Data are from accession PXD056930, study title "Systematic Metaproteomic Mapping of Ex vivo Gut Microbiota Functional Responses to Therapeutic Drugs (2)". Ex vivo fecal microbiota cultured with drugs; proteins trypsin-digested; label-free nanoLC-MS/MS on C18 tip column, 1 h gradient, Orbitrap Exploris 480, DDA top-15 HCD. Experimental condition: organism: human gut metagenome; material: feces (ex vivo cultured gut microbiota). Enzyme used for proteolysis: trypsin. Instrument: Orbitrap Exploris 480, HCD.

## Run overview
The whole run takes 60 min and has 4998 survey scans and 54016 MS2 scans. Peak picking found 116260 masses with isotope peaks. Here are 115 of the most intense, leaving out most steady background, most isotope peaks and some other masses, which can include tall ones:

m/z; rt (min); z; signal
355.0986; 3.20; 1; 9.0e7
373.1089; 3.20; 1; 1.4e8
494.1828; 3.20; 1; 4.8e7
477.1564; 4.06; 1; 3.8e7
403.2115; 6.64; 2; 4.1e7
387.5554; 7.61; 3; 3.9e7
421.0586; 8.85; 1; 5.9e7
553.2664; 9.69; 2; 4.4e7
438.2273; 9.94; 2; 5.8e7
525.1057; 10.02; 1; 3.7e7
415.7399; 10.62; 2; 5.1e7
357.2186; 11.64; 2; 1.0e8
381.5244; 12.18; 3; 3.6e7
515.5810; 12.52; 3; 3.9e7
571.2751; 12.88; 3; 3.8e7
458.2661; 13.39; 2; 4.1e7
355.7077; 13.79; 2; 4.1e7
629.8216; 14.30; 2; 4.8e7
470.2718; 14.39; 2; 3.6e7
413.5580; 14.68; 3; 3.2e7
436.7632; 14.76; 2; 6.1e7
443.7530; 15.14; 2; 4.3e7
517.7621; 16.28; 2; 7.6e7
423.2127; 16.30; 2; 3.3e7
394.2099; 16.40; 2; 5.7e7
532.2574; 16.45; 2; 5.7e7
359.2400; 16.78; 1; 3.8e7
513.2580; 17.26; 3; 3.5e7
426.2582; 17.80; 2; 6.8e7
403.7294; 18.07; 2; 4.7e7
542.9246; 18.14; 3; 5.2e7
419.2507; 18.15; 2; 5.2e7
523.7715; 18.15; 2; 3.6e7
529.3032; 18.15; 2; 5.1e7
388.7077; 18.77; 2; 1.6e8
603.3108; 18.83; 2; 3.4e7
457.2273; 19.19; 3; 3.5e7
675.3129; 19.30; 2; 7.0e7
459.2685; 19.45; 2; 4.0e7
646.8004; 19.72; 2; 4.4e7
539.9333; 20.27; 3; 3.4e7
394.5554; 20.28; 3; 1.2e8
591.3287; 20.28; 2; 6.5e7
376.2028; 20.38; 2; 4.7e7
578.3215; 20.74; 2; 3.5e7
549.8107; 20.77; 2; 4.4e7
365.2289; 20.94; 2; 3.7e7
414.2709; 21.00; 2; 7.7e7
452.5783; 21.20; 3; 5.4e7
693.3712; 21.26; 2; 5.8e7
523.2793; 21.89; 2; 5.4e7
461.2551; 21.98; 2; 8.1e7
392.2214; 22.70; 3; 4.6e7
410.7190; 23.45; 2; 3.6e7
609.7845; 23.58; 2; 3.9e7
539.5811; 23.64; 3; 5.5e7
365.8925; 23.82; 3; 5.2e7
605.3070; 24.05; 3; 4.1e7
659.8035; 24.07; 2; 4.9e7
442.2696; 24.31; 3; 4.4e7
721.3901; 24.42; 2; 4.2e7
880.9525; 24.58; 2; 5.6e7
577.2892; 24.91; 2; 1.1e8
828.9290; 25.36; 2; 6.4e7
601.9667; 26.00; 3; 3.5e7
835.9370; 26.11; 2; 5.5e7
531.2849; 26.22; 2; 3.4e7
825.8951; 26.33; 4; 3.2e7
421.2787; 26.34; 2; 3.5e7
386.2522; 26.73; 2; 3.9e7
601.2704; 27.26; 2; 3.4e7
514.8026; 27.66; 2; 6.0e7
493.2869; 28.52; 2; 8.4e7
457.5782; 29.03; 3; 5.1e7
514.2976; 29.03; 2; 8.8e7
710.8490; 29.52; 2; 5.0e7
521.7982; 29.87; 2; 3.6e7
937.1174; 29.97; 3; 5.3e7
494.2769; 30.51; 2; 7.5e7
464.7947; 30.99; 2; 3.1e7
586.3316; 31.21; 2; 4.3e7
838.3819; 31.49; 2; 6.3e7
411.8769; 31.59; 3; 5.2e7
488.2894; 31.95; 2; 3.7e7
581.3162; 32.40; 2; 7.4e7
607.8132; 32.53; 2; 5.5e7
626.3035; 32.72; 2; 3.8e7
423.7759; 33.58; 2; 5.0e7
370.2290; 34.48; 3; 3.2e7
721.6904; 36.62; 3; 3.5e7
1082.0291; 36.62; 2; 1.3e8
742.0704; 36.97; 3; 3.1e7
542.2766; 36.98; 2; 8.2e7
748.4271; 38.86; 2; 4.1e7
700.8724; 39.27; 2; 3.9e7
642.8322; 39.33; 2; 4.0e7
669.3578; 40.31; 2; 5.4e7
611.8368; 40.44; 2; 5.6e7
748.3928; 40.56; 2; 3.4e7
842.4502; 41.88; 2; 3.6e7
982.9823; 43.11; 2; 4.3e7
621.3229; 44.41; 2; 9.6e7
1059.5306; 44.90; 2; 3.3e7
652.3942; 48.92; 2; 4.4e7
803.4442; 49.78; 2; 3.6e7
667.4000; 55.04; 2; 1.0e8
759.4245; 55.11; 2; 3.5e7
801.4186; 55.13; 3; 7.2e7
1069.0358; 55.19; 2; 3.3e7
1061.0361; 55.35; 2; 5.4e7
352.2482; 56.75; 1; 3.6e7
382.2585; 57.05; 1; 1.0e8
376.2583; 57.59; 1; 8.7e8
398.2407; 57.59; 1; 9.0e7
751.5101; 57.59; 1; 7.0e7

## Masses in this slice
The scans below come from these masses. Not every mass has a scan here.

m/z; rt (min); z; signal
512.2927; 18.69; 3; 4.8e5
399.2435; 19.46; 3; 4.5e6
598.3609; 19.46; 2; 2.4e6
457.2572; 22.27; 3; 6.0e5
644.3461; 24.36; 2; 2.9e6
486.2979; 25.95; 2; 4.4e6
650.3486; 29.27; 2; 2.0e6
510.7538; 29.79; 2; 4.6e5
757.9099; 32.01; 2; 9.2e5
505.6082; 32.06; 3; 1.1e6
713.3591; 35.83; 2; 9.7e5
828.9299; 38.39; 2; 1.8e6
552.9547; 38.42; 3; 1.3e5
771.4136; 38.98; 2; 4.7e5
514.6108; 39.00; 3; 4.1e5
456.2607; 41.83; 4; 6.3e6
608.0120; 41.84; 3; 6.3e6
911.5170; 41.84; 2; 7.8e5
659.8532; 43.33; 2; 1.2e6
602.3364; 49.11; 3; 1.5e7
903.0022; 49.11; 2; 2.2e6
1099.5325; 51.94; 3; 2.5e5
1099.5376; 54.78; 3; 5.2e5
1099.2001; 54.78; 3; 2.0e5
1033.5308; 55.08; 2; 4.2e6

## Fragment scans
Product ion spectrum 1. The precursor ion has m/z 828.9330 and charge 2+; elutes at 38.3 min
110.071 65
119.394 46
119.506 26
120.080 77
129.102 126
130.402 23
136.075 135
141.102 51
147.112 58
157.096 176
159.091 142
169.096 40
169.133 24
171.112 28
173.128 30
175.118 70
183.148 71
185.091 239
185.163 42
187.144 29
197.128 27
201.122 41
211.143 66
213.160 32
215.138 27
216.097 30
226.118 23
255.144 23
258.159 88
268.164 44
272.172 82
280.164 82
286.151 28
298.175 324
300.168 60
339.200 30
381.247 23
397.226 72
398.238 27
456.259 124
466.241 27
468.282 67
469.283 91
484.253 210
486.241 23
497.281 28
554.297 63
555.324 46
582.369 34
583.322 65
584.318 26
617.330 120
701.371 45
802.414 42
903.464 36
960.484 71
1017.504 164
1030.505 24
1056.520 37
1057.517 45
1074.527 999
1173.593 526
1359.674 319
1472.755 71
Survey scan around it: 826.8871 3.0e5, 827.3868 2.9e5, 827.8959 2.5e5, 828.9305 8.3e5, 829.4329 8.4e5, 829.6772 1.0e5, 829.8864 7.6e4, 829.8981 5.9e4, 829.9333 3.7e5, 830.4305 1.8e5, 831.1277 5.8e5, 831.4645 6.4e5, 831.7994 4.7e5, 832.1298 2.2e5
What each peak is: y1 at 175.118, y2 at 272.172, y4 at 497.281, y5 at 554.297, y6 at 701.371, y7 at 802.414, y8 at 903.464, y9 at 960.484, y10 at 1017.504, y11 at 1074.527, y12 at 1173.593, y13 at 1359.674, y14 at 1472.755, b2 at 185.091, b3 at 298.175, b4 at 484.253, b5 at 583.322, y2-NH3 at 255.144, y11-H2O at 1056.520, b3-H2O at 280.164, b4-H2O at 466.241, a2 at 157.096, a4 at 456.259, a5 at 555.324, int(PI-CO) at 183.148, int(PI) at 211.143, int(GGT) at 216.097, int(PQ) at 226.118, int(WV-CO) at 258.159, int(WV) at 286.151, int(IW) at 300.168, immonium F at 120.080, immonium W at 159.091, y11-H2O iso1 at 1057.517
Match: SPIWVGGGTTFGPQPR
Confidence in the match: 0.99

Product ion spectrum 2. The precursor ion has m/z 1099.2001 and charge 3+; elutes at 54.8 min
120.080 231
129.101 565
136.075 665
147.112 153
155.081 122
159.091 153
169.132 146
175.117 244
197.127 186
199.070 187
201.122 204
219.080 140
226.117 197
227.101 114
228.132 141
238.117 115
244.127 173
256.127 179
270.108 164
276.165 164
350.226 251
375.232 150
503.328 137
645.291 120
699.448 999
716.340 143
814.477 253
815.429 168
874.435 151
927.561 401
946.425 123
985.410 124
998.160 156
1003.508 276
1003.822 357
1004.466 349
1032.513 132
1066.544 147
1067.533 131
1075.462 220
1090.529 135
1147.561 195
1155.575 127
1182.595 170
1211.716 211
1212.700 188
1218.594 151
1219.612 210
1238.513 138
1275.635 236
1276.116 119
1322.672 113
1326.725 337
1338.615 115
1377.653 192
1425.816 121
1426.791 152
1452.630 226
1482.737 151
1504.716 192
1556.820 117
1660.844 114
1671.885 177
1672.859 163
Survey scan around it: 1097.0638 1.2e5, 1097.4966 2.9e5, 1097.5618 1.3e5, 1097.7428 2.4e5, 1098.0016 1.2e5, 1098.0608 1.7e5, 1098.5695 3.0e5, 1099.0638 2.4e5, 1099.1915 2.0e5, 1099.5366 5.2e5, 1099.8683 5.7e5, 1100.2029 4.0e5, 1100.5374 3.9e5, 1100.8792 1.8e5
What each peak is: y1 at 175.117, y2 at 276.165, y3 at 375.232, y4 at 503.328, y6 at 699.448, y6++ at 350.226, y7 at 814.477, y8 at 927.561, y11 at 1211.716, y12 at 1326.725, y13 at 1425.816, y14 at 1556.820, y15 at 1671.885, y21++ at 1182.595, y28++ at 1504.716, b2-H2O at 199.070, b3-H2O at 270.108, int(APG) at 226.117, int(SAP-H2O) at 238.117, int(AAT) at 244.127, int(SAP) at 256.127, immonium F at 120.080, immonium Y at 136.075
Match: ESAPGTGFNAATEEYVDMVDNGILDPVKVTR
Confidence in the match: 0.90

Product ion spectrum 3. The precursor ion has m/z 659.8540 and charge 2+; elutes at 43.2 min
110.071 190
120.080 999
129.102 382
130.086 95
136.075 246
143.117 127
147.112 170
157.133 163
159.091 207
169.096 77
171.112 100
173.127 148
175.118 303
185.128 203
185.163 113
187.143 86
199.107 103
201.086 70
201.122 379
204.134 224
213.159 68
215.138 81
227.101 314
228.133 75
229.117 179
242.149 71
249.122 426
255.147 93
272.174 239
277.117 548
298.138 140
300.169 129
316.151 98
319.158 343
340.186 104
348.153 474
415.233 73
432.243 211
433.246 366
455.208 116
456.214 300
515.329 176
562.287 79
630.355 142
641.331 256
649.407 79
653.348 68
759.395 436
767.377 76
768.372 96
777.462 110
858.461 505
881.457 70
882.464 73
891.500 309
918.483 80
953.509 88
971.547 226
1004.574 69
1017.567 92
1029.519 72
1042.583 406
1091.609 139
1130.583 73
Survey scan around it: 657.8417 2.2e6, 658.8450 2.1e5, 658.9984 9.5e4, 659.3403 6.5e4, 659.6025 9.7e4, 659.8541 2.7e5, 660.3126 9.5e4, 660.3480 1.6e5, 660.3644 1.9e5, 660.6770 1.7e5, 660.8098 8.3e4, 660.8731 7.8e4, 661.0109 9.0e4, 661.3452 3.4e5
What each peak is: y1 at 175.118, y4 at 515.329, y5 at 630.355, y6 at 759.395, y7 at 858.461, y8 at 971.547, y9 at 1042.583, b2 at 277.117, b3 at 348.153, a2 at 249.122, immonium F at 120.080
Match: FEALVEDLVQR
Confidence in the match: 0.99

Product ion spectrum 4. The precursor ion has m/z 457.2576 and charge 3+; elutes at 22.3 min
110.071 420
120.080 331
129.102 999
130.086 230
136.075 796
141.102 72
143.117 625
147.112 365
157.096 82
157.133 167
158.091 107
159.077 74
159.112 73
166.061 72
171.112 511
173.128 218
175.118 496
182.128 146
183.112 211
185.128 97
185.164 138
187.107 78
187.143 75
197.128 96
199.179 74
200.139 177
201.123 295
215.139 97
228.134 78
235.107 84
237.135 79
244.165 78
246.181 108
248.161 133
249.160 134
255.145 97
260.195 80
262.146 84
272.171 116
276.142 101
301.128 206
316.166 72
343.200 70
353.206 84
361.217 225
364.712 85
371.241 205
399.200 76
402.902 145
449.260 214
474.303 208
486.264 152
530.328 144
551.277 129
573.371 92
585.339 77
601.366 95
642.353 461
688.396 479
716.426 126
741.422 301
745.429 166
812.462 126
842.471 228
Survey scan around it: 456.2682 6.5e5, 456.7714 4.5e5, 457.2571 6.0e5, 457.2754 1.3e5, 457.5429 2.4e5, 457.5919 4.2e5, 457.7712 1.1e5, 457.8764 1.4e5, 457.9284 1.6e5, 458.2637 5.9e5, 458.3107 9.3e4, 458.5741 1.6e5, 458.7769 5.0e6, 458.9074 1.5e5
What each peak is: y1 at 175.118, y3 at 361.217, y4 at 474.303, y5 at 573.371, y6 at 688.396, y8 at 842.471, y11+++ at 402.902, b2 at 301.128, b7++ at 399.200, y1-NH3 at 158.091, immonium H at 110.071, immonium Y at 136.075
Match: YHVKPGDVISVR
Confidence in the match: 0.99

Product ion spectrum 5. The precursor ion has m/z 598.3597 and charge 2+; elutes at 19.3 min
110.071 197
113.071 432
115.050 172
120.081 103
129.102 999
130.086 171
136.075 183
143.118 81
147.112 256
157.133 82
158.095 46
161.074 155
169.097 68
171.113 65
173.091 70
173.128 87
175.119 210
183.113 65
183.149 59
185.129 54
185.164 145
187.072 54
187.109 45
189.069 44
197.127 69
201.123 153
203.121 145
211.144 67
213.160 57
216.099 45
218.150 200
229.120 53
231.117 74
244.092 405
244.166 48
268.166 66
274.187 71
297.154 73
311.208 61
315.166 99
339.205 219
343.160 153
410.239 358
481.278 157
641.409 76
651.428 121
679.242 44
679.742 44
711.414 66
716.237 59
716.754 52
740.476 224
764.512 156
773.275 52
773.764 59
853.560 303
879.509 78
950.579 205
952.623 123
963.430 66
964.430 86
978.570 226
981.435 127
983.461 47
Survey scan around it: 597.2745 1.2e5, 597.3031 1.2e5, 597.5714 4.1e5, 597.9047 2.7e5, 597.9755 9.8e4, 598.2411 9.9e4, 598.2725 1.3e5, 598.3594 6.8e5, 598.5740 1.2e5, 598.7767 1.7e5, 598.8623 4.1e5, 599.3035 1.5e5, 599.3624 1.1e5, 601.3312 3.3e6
What each peak is: y2 at 218.150, y6 at 641.409, y7 at 740.476, y8 at 853.560, y9 at 952.623, b2 at 115.050, b3 at 244.092, b4 at 343.160, b7 at 711.414, b9 at 879.509, b10 at 978.570, y2-NH3 at 201.123, b10-NH3++ at 481.278, a3 at 216.099, a4 at 315.166, a10 at 950.579, int(PAV) at 268.166
Match: GGEVIVRPAVKA
Confidence in the match: 0.99

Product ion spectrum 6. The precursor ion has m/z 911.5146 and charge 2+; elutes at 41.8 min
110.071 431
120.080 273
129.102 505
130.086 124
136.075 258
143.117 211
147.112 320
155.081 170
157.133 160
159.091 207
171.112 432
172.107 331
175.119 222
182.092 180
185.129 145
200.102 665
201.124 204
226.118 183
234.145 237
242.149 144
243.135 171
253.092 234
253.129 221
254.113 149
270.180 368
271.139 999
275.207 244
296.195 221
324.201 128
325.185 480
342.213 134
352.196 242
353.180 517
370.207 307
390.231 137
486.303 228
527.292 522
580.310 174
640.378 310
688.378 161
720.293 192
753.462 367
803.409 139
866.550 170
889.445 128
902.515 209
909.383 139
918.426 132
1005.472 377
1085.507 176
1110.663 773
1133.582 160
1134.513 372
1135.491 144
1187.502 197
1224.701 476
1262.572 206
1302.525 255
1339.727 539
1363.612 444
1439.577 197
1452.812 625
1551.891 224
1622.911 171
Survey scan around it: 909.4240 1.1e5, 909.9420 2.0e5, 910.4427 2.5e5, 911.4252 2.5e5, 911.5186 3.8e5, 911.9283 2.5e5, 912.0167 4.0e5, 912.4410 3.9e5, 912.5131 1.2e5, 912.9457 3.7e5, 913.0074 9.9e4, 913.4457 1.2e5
What each peak is: y1 at 147.112, y2 at 275.207, y3 at 390.231, y4 at 527.292, y5 at 640.378, y6 at 753.462, y7 at 866.550, y9 at 1110.663, y10 at 1224.701, y11 at 1339.727, y12 at 1452.812, y13 at 1551.891, y14 at 1622.911, b2 at 200.102, b3 at 271.139, b4 at 370.207, y1-H2O at 129.102, y1-NH3 at 130.086, b2-H2O at 182.092, b3-H2O at 253.129, b3-NH3 at 254.113, b4-H2O at 352.196, b4-NH3 at 353.180, b6-H2O at 580.310, a2 at 172.107, a4 at 342.213, prec-H2O++ at 902.515, int(AV-CO) at 143.117, int(AV) at 171.112, int(AAV) at 242.149, int(HD) at 253.092, immonium H at 110.071, immonium F at 120.080
Match: QAAVLDNPFILLHDKK
Confidence in the match: 0.99

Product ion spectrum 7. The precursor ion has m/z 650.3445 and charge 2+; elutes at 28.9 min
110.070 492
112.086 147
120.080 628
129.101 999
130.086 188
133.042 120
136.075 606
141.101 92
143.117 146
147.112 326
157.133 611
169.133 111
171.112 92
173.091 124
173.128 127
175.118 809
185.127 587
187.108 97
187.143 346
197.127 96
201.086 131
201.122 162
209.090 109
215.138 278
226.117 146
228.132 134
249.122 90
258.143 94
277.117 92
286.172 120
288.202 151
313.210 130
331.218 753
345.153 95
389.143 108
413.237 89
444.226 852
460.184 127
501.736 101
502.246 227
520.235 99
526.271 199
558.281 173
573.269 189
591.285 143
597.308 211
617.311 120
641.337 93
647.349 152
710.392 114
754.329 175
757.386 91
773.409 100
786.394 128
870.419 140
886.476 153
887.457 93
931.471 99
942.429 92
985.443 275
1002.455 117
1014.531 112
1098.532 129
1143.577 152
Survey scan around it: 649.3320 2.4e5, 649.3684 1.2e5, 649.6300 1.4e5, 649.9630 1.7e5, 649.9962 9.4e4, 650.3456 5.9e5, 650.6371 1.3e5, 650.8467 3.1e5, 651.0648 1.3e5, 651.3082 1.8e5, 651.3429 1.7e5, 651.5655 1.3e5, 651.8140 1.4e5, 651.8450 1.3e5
What each peak is: y1 at 175.118, y2 at 331.218, y7++ at 444.226, y8++ at 501.736, y9++ at 558.281, b2 at 185.127, b4 at 413.237, b5 at 573.269, b7 at 757.386, y4-NH3 at 526.271, y5-NH3 at 597.308, y6-NH3 at 710.392, y7-NH3 at 870.419, y8-NH3 at 985.443, y9-NH3 at 1098.532, a2 at 157.133, prec-H2O++ at 641.337, int(IDC[+57.0215]) at 389.143, int(DC[+57.0215]LA) at 460.184, immonium R-NH3 at 112.086, immonium C(cam) at 133.042
Match: ALIDC[+57.0215]LAPDRR
Confidence in the match: 0.99

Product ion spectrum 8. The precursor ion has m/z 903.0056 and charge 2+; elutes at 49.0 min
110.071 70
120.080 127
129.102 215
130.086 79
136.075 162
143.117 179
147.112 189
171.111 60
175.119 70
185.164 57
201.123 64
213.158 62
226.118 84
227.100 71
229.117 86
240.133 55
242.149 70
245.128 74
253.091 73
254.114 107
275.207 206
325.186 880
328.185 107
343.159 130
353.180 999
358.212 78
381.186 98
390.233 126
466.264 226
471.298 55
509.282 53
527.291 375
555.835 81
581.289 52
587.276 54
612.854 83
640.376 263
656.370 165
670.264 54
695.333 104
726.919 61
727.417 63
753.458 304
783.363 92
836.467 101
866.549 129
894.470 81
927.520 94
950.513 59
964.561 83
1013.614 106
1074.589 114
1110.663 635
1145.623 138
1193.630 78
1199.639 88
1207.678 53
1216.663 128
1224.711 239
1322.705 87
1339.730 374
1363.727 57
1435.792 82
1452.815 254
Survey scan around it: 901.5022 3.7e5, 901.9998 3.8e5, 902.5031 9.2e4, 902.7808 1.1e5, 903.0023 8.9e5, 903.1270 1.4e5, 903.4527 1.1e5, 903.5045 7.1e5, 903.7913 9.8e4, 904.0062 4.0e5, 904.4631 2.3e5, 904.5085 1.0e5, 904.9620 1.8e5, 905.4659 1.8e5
Against scan 6, the neutral mass is about 17.02 Da lighter. The peaks in common include that scan's y4, y5, y6, y7, y9, y10, y11 and y12. Moved by the same mass: scan 6's b3 to 254.114, b4 to 353.180.
What each peak is: y1 at 147.112, y2 at 275.207, y3 at 390.233, y4 at 527.291, y5 at 640.376, y6 at 753.458, y7 at 866.549, y8 at 1013.614, y9 at 1110.663, y9++ at 555.835, y10 at 1224.711, y10++ at 612.854, y11 at 1339.730, y12 at 1452.815, b3 at 254.114, b4 at 353.180, b5 at 466.264, b6 at 581.289, b7 at 695.333, y1-H2O at 129.102, y1-NH3 at 130.086, y4-H2O at 509.282, y10-NH3 at 1207.678, y11-NH3 at 1322.705, y12-NH3 at 1435.792, a3 at 226.118, a4 at 325.186, int(AV-CO) at 143.117, int(AV) at 171.111, int(VL-CO) at 185.164, int(LD-CO) at 201.123, int(VL) at 213.158, int(LD) at 229.117, int(AAV) at 242.149, int(PF) at 245.128, int(HD) at 253.091, int(VLD) at 328.185, int(LDN) at 343.159, int(PFI) at 358.212, int(HDK) at 381.186, int(PFIL) at 471.298, immonium H at 110.071, immonium F at 120.080
Match: [-17.0265]-QAAVLDNPFILLHDKK
Confidence in the match: 0.99

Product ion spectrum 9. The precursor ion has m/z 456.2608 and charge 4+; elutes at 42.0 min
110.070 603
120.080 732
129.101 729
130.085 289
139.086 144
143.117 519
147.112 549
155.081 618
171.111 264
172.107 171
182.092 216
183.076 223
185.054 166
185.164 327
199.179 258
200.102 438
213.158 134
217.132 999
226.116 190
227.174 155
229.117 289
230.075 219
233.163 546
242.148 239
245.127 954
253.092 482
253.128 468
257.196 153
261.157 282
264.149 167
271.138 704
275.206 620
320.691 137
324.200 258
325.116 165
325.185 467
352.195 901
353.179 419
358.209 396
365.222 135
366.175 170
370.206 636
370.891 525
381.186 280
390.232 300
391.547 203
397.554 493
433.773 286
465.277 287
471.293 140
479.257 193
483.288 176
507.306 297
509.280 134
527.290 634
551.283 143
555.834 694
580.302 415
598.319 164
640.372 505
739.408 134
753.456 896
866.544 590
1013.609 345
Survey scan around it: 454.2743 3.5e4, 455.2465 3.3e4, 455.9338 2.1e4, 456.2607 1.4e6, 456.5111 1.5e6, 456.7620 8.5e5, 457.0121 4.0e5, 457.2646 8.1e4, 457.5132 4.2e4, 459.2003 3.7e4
Same neutral mass as scan 6, at another charge and at about the same time. The peaks in common include that scan's b4, y1, y2, y3, y4, y5, y6 and y7.
What each peak is: y1 at 147.112, y2 at 275.206, y3 at 390.232, y4 at 527.290, y4++ at 264.149, y5 at 640.372, y5++ at 320.691, y6 at 753.456, y7 at 866.544, y7++ at 433.773, y8 at 1013.609, y8++ at 507.306, y9++ at 555.834, y9+++ at 370.891, b2 at 200.102, b3 at 271.138, b4 at 370.206, b5 at 483.288, b6 at 598.319, y1-H2O at 129.101, y1-NH3 at 130.085, y2-H2O at 257.196, y4-H2O at 509.280, b2-H2O at 182.092, b2-NH3 at 183.076, b3-H2O at 253.128, b4-H2O at 352.195, b4-NH3 at 353.179, b5-H2O at 465.277, b6-H2O at 580.302, a2 at 172.107, int(AV-CO) at 143.117, int(AV) at 171.111, int(VL-CO) at 185.164, int(IL-CO) at 199.179, int(VL) at 213.158, int(PF-CO) at 217.132, int(IL) at 227.174, int(LD) at 229.117, int(DN) at 230.075, int(FI-CO) at 233.163, int(AAV) at 242.148, int(PF) at 245.127, int(HD) at 253.092, int(FI) at 261.157, int(PFI) at 358.209, int(LHD) at 366.175, int(HDK) at 381.186, int(PFIL) at 471.293, int(LLHD) at 479.257, immonium H at 110.070, immonium F at 120.080
Match: QAAVLDNPFILLHDKK
Confidence in the match: 0.99

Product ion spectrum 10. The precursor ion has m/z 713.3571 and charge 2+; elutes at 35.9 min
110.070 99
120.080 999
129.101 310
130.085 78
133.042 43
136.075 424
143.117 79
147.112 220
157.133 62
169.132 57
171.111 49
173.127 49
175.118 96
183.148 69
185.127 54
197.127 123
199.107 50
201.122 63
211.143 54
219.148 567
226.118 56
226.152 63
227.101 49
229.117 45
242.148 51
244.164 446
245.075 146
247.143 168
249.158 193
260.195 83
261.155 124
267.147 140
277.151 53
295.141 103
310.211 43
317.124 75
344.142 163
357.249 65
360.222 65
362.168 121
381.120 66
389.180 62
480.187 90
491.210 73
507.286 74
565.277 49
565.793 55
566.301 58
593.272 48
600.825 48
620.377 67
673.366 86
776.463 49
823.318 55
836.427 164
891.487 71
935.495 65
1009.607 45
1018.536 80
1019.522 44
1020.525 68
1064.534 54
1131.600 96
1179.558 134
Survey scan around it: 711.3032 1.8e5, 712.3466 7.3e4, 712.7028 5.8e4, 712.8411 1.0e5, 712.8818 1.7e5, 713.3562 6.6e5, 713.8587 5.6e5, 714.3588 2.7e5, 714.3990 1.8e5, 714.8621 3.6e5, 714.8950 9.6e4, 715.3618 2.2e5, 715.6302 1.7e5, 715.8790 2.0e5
What each peak is: y1 at 147.112, y2 at 244.164, y3 at 357.249, y6 at 673.366, y7 at 836.427, y8 at 935.495, y9 at 1064.534, y10 at 1179.558, b2 at 247.143, b3 at 362.168, b4 at 491.210, y1-H2O at 129.101, y1-NH3 at 130.085, y2-H2O at 226.152, a2 at 219.148, int(IP-CO) at 183.148, int(EV-CO) at 201.122, int(IP) at 211.143, int(EV) at 229.117, int(DE) at 245.075, int(VIP) at 310.211, int(GC[+57.0215]V) at 317.124, int(VDE) at 344.142, int(YGC[+57.0215]) at 381.120, int(VYGC[+57.0215]) at 480.187, immonium F at 120.080, immonium C(cam) at 133.042, immonium Y at 136.075
Match: FVDEVYGC[+57.0215]VIPK
Confidence in the match: 0.99

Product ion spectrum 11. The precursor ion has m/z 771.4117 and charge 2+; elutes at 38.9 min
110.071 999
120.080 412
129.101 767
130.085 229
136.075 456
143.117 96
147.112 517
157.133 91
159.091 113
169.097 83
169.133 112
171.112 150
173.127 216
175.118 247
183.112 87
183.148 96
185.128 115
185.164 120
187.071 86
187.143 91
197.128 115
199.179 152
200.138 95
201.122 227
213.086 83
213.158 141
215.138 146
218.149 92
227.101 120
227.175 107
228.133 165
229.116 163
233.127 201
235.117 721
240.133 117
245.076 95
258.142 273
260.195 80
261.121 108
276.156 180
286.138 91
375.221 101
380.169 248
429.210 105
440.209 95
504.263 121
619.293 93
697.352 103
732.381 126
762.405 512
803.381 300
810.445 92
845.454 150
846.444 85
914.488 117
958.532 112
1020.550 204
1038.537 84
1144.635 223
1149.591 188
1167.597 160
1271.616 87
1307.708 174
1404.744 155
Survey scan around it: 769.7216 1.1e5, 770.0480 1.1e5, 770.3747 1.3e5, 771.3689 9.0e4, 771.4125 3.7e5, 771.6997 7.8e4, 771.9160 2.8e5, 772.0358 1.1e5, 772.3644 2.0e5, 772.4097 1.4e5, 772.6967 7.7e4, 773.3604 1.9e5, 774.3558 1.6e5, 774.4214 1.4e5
What each peak is: y1 at 147.112, y2 at 276.156, y3 at 375.221, y4 at 504.263, y5 at 619.293, y6 at 732.381, y7 at 845.454, y8 at 958.532, y10 at 1144.635, y11 at 1307.708, y12 at 1404.744, b2 at 235.117, b6 at 697.352, b7 at 810.445, b9 at 1038.537, b10 at 1167.597, y1-H2O at 129.101, y1-NH3 at 130.085, y2-H2O at 258.142, b3-H2O at 380.169, b9-H2O at 1020.550, b10-H2O at 1149.591, prec-H2O++ at 762.405, int(VI-CO) at 185.164, int(IL-CO) at 199.179, int(LD-CO) at 201.122, int(VI) at 213.158, int(IL) at 227.175, int(LD) at 229.116, int(PY-CO) at 233.127, int(DE) at 245.076, int(PY) at 261.121, immonium H at 110.071, immonium Y at 136.075
Match: HPYSVILLDEVEK
Confidence in the match: 0.99

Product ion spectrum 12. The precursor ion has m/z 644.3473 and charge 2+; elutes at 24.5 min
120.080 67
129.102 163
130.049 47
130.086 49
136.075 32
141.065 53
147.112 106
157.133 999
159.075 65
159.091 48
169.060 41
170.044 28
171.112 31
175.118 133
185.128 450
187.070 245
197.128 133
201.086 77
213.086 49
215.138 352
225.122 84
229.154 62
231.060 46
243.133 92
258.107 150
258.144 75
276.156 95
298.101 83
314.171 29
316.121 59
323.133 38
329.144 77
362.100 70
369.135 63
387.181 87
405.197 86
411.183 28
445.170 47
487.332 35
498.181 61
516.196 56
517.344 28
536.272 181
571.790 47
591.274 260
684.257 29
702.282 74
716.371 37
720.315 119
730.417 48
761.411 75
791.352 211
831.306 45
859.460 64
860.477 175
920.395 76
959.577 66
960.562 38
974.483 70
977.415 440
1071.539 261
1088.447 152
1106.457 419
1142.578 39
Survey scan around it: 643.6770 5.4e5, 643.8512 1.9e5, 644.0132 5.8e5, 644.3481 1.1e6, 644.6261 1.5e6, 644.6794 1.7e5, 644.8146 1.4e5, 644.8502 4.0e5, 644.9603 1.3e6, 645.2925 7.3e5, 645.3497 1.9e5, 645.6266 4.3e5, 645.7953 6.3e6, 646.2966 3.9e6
What each peak is: y1 at 175.118, y4 at 517.344, y6 at 761.411, y7 at 860.477, b2 at 187.070, b3 at 258.107, b4 at 329.144, b2-H2O at 169.060, a2 at 159.075
Match: ADAAVVEDITKR
Confidence in the match: 0.90
Likely interfering peptide: ELGEMDDAPDENEALKR [z=3] - b2 at 243.133, y4 at 487.332, y6 at 730.417, y7 at 859.460, y8 at 974.483, y9 at 1071.539, y10 at 1142.578

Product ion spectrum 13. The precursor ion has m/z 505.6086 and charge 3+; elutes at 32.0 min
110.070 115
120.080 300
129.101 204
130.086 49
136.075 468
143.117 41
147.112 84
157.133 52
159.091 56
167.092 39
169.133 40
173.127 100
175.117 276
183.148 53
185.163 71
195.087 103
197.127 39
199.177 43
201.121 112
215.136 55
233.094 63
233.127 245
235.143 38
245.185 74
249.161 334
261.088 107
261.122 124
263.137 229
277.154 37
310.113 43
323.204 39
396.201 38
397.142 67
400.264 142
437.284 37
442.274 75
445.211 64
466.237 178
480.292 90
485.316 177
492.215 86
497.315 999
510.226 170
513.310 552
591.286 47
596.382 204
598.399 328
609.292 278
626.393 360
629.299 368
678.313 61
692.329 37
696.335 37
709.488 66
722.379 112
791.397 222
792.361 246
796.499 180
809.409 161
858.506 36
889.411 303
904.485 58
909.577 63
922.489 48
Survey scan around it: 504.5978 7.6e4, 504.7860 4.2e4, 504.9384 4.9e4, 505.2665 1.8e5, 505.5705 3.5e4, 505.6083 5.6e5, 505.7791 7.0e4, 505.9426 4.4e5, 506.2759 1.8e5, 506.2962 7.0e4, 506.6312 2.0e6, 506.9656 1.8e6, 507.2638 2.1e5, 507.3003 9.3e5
What each peak is: y1 at 175.117, y4 at 466.237, y5 at 629.299, y6 at 792.361, y7 at 889.411, y7++ at 445.211, b4 at 442.274, b5 at 513.310, b6 at 626.393, a5 at 485.316, a6 at 598.399, immonium Y at 136.075
Match: RITAAIPYYGYAR
Confidence in the match: 0.99

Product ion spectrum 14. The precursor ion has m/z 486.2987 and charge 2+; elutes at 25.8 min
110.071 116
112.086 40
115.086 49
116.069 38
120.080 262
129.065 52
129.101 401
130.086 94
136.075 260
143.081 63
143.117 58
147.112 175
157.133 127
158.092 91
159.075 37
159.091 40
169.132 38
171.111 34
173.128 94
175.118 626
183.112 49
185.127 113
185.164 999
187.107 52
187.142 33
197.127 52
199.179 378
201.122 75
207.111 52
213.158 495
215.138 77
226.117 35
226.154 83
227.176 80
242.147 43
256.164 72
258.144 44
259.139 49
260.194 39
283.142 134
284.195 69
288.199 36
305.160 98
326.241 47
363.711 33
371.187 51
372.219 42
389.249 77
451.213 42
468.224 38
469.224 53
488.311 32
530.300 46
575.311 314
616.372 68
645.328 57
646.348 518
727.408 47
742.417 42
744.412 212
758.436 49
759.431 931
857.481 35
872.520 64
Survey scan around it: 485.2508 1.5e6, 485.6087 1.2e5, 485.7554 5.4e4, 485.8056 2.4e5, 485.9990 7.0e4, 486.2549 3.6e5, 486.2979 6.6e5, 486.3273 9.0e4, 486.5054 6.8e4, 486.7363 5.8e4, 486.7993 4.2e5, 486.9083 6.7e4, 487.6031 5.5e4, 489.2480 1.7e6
What each peak is: y1 at 175.118, y3 at 389.249, y5 at 575.311, y6 at 646.348, y7 at 759.431, y8 at 872.520, b2 at 213.158, b3 at 326.241, y1-NH3 at 158.092, y2-NH3 at 259.139, y3-NH3 at 372.219, a2 at 185.164, int(AG) at 129.065, int(LA-CO) at 157.133, int(LA) at 185.127, int(IT-CO) at 187.142, int(IT-H2O) at 197.127, int(IL-CO) at 199.179, int(IT) at 215.138, int(IL) at 227.176, int(LAG) at 242.147, immonium R-NH3 at 112.086
Match: VILAGEITR
Confidence in the match: 0.90

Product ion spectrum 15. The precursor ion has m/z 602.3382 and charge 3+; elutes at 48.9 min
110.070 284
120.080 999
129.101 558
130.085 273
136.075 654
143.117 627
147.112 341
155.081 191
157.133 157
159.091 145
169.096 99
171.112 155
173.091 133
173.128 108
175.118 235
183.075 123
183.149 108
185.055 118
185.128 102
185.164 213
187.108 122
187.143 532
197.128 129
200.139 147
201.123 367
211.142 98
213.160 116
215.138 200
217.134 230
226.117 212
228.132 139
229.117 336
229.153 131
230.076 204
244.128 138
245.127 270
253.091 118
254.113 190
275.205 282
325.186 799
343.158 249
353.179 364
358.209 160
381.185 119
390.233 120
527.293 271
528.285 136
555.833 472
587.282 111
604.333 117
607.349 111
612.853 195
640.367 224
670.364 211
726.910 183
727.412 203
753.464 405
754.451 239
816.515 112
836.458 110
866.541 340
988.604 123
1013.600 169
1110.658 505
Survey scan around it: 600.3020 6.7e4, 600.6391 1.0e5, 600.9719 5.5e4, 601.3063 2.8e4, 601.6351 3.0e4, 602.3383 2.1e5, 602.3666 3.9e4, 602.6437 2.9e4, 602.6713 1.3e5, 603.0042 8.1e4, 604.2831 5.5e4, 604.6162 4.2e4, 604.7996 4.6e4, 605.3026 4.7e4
Same neutral mass as scan 8, in a different charge state and at about the same time. Recurring here: scan 8's y4, y5, y6, y7, y8, y9, y9++ and y10++.
What each peak is: y1 at 147.112, y2 at 275.205, y3 at 390.233, y4 at 527.293, y5 at 640.367, y6 at 753.464, y7 at 866.541, y8 at 1013.600, y9 at 1110.658, y9++ at 555.833, y10++ at 612.853, y11++ at 670.364, y12++ at 726.910, b2 at 183.075, b3 at 254.113, b4 at 353.179, y1-H2O at 129.101, y1-NH3 at 130.085, y3-NH3++ at 187.108, y10-NH3++ at 604.333, a2 at 155.081, a3 at 226.117, a4 at 325.186, int(AV-CO) at 143.117, int(AV) at 171.112, int(VL-CO) at 185.164, int(LD-CO) at 201.123, int(VL) at 213.160, int(PF-CO) at 217.134, int(LD) at 229.117, int(DN) at 230.076, int(DK) at 244.128, int(PF) at 245.127, int(HD) at 253.091, int(LDN) at 343.158, int(PFI) at 358.209, int(HDK) at 381.185, immonium H at 110.070, immonium F at 120.080, y12++ iso1 at 727.412
Match: [-17.0265]-QAAVLDNPFILLHDKK
Confidence in the match: 0.99

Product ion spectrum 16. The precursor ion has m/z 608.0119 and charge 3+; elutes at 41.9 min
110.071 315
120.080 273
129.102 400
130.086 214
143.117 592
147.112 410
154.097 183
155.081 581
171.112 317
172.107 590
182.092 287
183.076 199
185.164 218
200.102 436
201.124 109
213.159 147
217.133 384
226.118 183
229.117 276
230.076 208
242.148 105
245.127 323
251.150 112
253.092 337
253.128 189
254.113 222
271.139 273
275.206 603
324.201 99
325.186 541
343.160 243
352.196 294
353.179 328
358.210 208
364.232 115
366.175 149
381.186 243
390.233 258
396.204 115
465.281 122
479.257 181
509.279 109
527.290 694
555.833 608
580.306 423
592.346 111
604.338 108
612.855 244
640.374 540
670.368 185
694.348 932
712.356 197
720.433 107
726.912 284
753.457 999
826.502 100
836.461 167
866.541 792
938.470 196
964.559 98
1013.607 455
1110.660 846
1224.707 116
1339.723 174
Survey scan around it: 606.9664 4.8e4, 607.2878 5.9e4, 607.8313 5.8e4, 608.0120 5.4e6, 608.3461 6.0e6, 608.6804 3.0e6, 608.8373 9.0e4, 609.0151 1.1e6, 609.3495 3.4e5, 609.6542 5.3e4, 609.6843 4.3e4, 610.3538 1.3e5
The same neutral mass as scan 9, at another charge and at about the same time. Shared peaks include that scan's y2, y3, y4, y5, y6, y7, y8 and y9++.
What each peak is: y1 at 147.112, y2 at 275.206, y3 at 390.233, y4 at 527.290, y5 at 640.374, y6 at 753.457, y7 at 866.541, y8 at 1013.607, y9 at 1110.660, y9++ at 555.833, y10 at 1224.707, y10++ at 612.855, y11 at 1339.723, y11++ at 670.368, y12++ at 726.912, b2 at 200.102, b3 at 271.139, b7 at 712.356, y1-H2O at 129.102, y1-NH3 at 130.086, y4-H2O at 509.279, y10-NH3++ at 604.338, b2-H2O at 182.092, b2-NH3 at 183.076, b3-H2O at 253.128, b3-NH3 at 254.113, b4-H2O at 352.196, b4-NH3 at 353.179, b5-H2O at 465.281, b6-H2O at 580.306, b7-H2O at 694.348, b9-H2O at 938.470, a2 at 172.107, int(AV-CO) at 143.117, int(AV) at 171.112, int(VL-CO) at 185.164, int(LD-CO) at 201.124, int(VL) at 213.159, int(PF-CO) at 217.133, int(LD) at 229.117, int(DN) at 230.076, int(AAV) at 242.148, int(PF) at 245.127, int(LH) at 251.150, int(HD) at 253.092, int(LDN) at 343.160, int(PFI) at 358.210, int(LLH) at 364.232, int(LHD) at 366.175, int(HDK) at 381.186, int(LLHD) at 479.257, immonium H at 110.071, immonium F at 120.080
Match: QAAVLDNPFILLHDKK
Confidence in the match: 0.99

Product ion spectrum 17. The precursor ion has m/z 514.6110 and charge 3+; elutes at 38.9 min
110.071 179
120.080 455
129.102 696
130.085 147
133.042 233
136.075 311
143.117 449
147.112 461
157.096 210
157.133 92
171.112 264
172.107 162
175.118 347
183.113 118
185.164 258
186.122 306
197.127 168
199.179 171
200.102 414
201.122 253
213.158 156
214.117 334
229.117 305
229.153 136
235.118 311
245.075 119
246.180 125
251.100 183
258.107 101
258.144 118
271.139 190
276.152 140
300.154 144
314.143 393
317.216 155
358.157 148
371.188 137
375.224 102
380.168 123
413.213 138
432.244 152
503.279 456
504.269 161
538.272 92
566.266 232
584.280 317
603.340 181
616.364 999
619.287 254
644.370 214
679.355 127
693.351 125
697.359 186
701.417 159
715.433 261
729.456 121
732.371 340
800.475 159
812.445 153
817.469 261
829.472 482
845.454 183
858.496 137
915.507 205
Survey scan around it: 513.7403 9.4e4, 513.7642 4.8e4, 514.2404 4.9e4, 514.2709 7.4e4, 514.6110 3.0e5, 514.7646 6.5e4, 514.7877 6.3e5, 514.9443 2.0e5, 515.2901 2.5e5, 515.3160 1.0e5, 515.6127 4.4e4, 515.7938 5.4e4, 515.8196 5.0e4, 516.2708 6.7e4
Same neutral mass as scan 11, in a different charge state and at about the same time. Shared peaks include scan 11's b6, y1, y2, y3, y4, y5, y6 and y7.
What each peak is: y1 at 147.112, y2 at 276.152, y3 at 375.224, y4 at 504.269, y5 at 619.287, y6 at 732.371, y7 at 845.454, b2 at 235.118, b5 at 584.280, b6 at 697.359, y1-H2O at 129.102, y1-NH3 at 130.085, y2-H2O at 258.144, b3-H2O at 380.168, b5-H2O at 566.266, b6-H2O at 679.355, int(LDE) at 358.157, immonium H at 110.071, immonium Y at 136.075
Match: HPYSVILLDEVEK
Confidence in the match: 0.99

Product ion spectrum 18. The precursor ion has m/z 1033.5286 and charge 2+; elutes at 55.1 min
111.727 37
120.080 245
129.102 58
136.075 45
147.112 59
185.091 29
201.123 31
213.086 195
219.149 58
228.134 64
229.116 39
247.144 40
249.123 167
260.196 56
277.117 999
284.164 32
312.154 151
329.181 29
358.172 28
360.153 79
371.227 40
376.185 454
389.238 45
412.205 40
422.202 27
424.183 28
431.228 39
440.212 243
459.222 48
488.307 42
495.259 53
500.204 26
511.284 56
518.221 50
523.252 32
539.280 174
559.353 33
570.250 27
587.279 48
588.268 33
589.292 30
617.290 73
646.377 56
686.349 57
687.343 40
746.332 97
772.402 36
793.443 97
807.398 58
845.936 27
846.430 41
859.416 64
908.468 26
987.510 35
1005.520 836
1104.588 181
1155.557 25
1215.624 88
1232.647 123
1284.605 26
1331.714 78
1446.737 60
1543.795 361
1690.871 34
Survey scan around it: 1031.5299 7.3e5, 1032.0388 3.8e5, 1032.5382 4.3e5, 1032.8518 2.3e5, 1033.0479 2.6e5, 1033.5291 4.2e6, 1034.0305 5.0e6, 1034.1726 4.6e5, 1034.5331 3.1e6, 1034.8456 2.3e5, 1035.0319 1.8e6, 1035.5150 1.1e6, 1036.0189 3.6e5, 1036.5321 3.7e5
What each peak is: y1 at 147.112, y2 at 260.196, y3 at 389.238, y4 at 488.307, y6 at 646.377, y7 at 793.443, y8 at 908.468, y9 at 1005.520, y10 at 1104.588, y11 at 1232.647, y12 at 1331.714, y13 at 1446.737, y14 at 1543.795, y14++ at 772.402, y15 at 1690.871, y15++ at 845.936, b2 at 277.117, b3 at 376.185, b4 at 523.252, y1-H2O at 129.102, y3-H2O at 371.227, y9-H2O at 987.510, y11-NH3 at 1215.624, b3-H2O at 358.172, a2 at 249.123, a4 at 495.259, int(PD-CO) at 185.091, int(EV-CO) at 201.123, int(PD) at 213.086, int(VF-CO) at 219.149, int(VQ) at 228.134, int(EV) at 229.116, int(VF) at 247.144, int(PDV) at 312.154, int(FPD) at 360.153, int(PDVQ) at 440.212, int(VFPD) at 459.222, int(PDFSA) at 518.221, int(PDVQV) at 539.280, int(PDFSAV) at 617.290, immonium F at 120.080
Match: FEVFPDVQVPDFSAVELK
Confidence in the match: 0.99

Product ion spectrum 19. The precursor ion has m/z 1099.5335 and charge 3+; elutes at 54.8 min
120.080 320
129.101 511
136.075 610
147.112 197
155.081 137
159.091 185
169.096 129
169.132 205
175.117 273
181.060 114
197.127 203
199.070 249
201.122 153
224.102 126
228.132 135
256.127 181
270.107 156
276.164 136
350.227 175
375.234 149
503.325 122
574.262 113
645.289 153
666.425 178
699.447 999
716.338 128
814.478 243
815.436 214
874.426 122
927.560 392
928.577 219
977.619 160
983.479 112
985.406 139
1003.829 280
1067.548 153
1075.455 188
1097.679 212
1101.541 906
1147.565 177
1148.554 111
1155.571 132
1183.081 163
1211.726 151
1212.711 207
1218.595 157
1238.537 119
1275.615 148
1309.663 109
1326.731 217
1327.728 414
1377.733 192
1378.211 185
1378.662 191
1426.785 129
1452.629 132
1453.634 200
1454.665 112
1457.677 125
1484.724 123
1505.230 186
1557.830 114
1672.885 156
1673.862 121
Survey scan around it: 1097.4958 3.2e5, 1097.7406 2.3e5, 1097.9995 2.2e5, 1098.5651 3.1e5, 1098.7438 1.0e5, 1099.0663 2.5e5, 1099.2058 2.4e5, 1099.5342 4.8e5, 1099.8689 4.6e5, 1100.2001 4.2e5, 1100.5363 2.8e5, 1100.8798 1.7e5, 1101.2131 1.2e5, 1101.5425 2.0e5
Relative to scan 2, the neutral mass is about 1.00 Da heavier. The peaks in common include that scan's y1, y2, y3, y4, y6, y6++, y7 and y8. Shifted by that mass: that scan's y11 to 1212.711, y12 to 1327.728, y13 to 1426.785, y14 to 1557.830, y15 to 1672.885.
What each peak is: y1 at 175.117, y2 at 276.164, y3 at 375.234, y4 at 503.325, y6 at 699.447, y6++ at 350.227, y7 at 814.478, y8 at 927.560, y10 at 1097.679, y11 at 1212.711, y12 at 1327.728, y13 at 1426.785, y14 at 1557.830, y15 at 1672.885, y20++ at 1147.565, y21++ at 1183.081, y22++ at 1218.595, y23++ at 1275.615, y28++ at 1505.230, b2-H2O at 199.070, b3-H2O at 270.107, int(PG) at 155.081, int(AP) at 169.096, int(PV-CO) at 169.132, int(PV) at 197.127, int(VT) at 201.122, int(SAP) at 256.127, int(PGTGFN) at 574.262, immonium F at 120.080, immonium Y at 136.075
Match: ESAPGTGFNAATEEYVDMVDN[+0.9840]GILDPVKVTR
Confidence in the match: 0.95

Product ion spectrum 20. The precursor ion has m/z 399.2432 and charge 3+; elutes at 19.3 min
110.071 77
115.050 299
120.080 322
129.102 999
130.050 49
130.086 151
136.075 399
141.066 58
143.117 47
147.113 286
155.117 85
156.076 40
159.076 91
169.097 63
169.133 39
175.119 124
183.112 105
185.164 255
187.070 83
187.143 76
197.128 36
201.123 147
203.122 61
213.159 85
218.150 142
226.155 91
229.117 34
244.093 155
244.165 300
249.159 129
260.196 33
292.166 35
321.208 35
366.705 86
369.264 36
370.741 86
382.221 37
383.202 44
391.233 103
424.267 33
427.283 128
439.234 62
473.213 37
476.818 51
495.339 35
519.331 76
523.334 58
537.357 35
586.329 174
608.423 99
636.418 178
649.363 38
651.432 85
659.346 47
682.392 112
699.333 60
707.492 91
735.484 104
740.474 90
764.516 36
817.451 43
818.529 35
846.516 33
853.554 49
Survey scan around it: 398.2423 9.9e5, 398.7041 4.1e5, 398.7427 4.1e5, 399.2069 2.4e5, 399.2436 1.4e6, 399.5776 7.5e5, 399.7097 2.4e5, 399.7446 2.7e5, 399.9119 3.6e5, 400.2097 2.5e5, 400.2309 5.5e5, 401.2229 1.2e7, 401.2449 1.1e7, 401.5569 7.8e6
The same neutral mass as scan 5, in a different charge state and at about the same time. Shared peaks include that scan's b2, b3, y2, y7 and y8.
What each peak is: y2 at 218.150, y6++ at 321.208, y7 at 740.474, y7++ at 370.741, y8 at 853.554, y8++ at 427.283, y9++ at 476.818, b2 at 115.050, b3 at 244.093, y2-NH3 at 201.123
Match: GGEVIVRPAVKA
Confidence in the match: 0.99

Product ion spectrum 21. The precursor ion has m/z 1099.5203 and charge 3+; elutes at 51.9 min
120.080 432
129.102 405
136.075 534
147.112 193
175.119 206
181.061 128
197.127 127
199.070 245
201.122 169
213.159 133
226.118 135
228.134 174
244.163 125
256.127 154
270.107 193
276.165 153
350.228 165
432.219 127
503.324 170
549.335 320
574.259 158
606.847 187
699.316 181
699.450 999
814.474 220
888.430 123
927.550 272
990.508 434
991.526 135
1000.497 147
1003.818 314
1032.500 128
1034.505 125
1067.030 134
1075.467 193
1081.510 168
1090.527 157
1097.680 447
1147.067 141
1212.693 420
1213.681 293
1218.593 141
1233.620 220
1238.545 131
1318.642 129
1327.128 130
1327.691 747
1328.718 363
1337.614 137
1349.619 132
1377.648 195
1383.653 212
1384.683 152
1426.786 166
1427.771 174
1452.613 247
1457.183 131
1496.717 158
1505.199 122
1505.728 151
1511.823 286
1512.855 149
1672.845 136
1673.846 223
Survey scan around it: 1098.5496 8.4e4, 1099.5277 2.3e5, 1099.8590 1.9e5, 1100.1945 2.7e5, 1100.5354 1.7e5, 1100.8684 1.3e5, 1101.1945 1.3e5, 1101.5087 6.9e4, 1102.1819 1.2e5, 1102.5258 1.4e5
The same precursor as scan 19, but 3 min earlier. Shared peaks include that scan's y6++, y7, y8, y10, y11, y13, y22++ and y28++.
What each peak is: y1 at 175.119, y2 at 276.165, y4 at 503.324, y6 at 699.450, y6++ at 350.228, y7 at 814.474, y8 at 927.550, y10 at 1097.680, y10++ at 549.335, y11 at 1212.693, y11++ at 606.847, y12 at 1327.691, y13 at 1426.786, y15 at 1672.845, y18++ at 1032.500, y22++ at 1218.593, y25++ at 1377.648, y28++ at 1505.199, y28+++ at 1003.818, y28-NH3++ at 1496.717, b2-H2O at 199.070, b3-H2O at 270.107, int(PV) at 197.127, int(VT) at 201.122, int(APG) at 226.118, int(SAP) at 256.127, int(PGTGFN) at 574.259, immonium F at 120.080, immonium Y at 136.075, y15 iso1 at 1673.846
Match: ESAPGTGFNAATEEYVDMVDN[+0.9840]GILDPVKVTR
Confidence in the match: 0.90

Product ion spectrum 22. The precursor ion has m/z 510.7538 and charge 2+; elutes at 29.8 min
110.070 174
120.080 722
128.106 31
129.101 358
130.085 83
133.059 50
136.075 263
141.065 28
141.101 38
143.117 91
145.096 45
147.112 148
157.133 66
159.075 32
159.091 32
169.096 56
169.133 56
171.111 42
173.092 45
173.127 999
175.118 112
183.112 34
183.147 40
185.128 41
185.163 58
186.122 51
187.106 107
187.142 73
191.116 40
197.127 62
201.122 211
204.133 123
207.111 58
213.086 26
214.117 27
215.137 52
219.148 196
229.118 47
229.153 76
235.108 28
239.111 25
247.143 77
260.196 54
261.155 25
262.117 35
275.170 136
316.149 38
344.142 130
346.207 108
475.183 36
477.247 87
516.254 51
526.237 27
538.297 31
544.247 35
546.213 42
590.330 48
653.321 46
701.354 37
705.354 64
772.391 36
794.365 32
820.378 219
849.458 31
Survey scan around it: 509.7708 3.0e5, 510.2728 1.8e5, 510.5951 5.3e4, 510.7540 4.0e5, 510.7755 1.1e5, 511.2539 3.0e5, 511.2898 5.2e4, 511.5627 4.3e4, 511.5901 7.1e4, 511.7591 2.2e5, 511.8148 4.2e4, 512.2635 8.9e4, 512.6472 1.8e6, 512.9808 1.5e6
What each peak is: y1 at 147.112, y2 at 204.133, y3 at 275.170, y4 at 346.207, y5 at 477.247, y6 at 590.330, y7 at 705.354, y8 at 820.378, b2 at 201.122, b3 at 316.149, y1-H2O at 129.101, y1-NH3 at 130.085, y2-H2O at 186.122, y2-NH3 at 187.106, b2-H2O at 183.112, a2 at 173.127, int(LDD) at 344.142, int(DDLM) at 475.183
Match: SLDDLMAAGK
Confidence in the match: 0.99

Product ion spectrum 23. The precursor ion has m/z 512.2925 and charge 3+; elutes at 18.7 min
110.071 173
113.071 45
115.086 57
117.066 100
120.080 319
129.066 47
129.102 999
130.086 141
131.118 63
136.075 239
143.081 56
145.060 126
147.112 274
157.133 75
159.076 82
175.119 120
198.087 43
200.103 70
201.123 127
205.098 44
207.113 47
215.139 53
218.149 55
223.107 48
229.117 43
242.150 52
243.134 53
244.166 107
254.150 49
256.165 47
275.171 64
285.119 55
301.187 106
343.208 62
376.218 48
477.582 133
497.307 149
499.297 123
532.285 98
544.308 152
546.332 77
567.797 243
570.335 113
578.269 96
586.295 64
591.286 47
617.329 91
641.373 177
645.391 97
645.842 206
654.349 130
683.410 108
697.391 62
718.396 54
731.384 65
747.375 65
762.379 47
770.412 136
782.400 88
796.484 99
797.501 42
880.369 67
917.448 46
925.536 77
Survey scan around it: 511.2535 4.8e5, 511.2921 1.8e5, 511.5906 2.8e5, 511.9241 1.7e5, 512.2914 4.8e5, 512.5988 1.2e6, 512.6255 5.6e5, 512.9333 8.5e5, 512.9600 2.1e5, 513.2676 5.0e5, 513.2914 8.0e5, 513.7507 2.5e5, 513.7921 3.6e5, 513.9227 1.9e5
What each peak is: y1 at 147.112, y2 at 244.166, y3 at 301.187, y5 at 497.307, y7 at 683.410, y8 at 796.484, y9 at 925.536, y13++ at 654.349, y14++ at 718.396, y1-H2O at 129.102, y1-NH3 at 130.086, y13-NH3++ at 645.842, int(PVG) at 254.150, immonium H at 110.071
Match: VKSTGHEISVPVGPK
Confidence in the match: 0.99
Likely interfering peptide: AALEAAGVPAR [z=2] - b2 at 143.081, y1 at 175.119, b3 at 256.165, y3 at 343.208, y5 at 499.297, y6 at 570.335, y7 at 641.373, y8 at 770.412

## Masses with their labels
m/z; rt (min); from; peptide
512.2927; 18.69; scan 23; VKSTGHEISVPVGPK
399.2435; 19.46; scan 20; GGEVIVRPAVKA
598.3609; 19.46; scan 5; GGEVIVRPAVKA
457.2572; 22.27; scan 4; YHVKPGDVISVR
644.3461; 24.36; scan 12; ADAAVVEDITKR
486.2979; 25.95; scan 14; VILAGEITR
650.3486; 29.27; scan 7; ALIDC[+57.0215]LAPDRR
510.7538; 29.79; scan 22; SLDDLMAAGK
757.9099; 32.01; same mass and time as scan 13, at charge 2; RITAAIPYYGYAR
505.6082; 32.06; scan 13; RITAAIPYYGYAR
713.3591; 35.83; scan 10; FVDEVYGC[+57.0215]VIPK
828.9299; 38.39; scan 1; SPIWVGGGTTFGPQPR
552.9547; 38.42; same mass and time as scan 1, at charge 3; SPIWVGGGTTFGPQPR
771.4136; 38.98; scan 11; HPYSVILLDEVEK
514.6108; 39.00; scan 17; HPYSVILLDEVEK
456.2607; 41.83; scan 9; QAAVLDNPFILLHDKK
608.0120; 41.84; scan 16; QAAVLDNPFILLHDKK
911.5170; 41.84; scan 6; QAAVLDNPFILLHDKK
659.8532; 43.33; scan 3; FEALVEDLVQR
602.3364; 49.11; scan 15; [-17.0265]-QAAVLDNPFILLHDKK
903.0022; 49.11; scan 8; [-17.0265]-QAAVLDNPFILLHDKK
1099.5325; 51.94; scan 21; ESAPGTGFNAATEEYVDMVDN[+0.9840]GILDPVKVTR
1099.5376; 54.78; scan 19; ESAPGTGFNAATEEYVDMVDN[+0.9840]GILDPVKVTR
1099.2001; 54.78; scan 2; ESAPGTGFNAATEEYVDMVDNGILDPVKVTR
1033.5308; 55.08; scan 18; FEVFPDVQVPDFSAVELK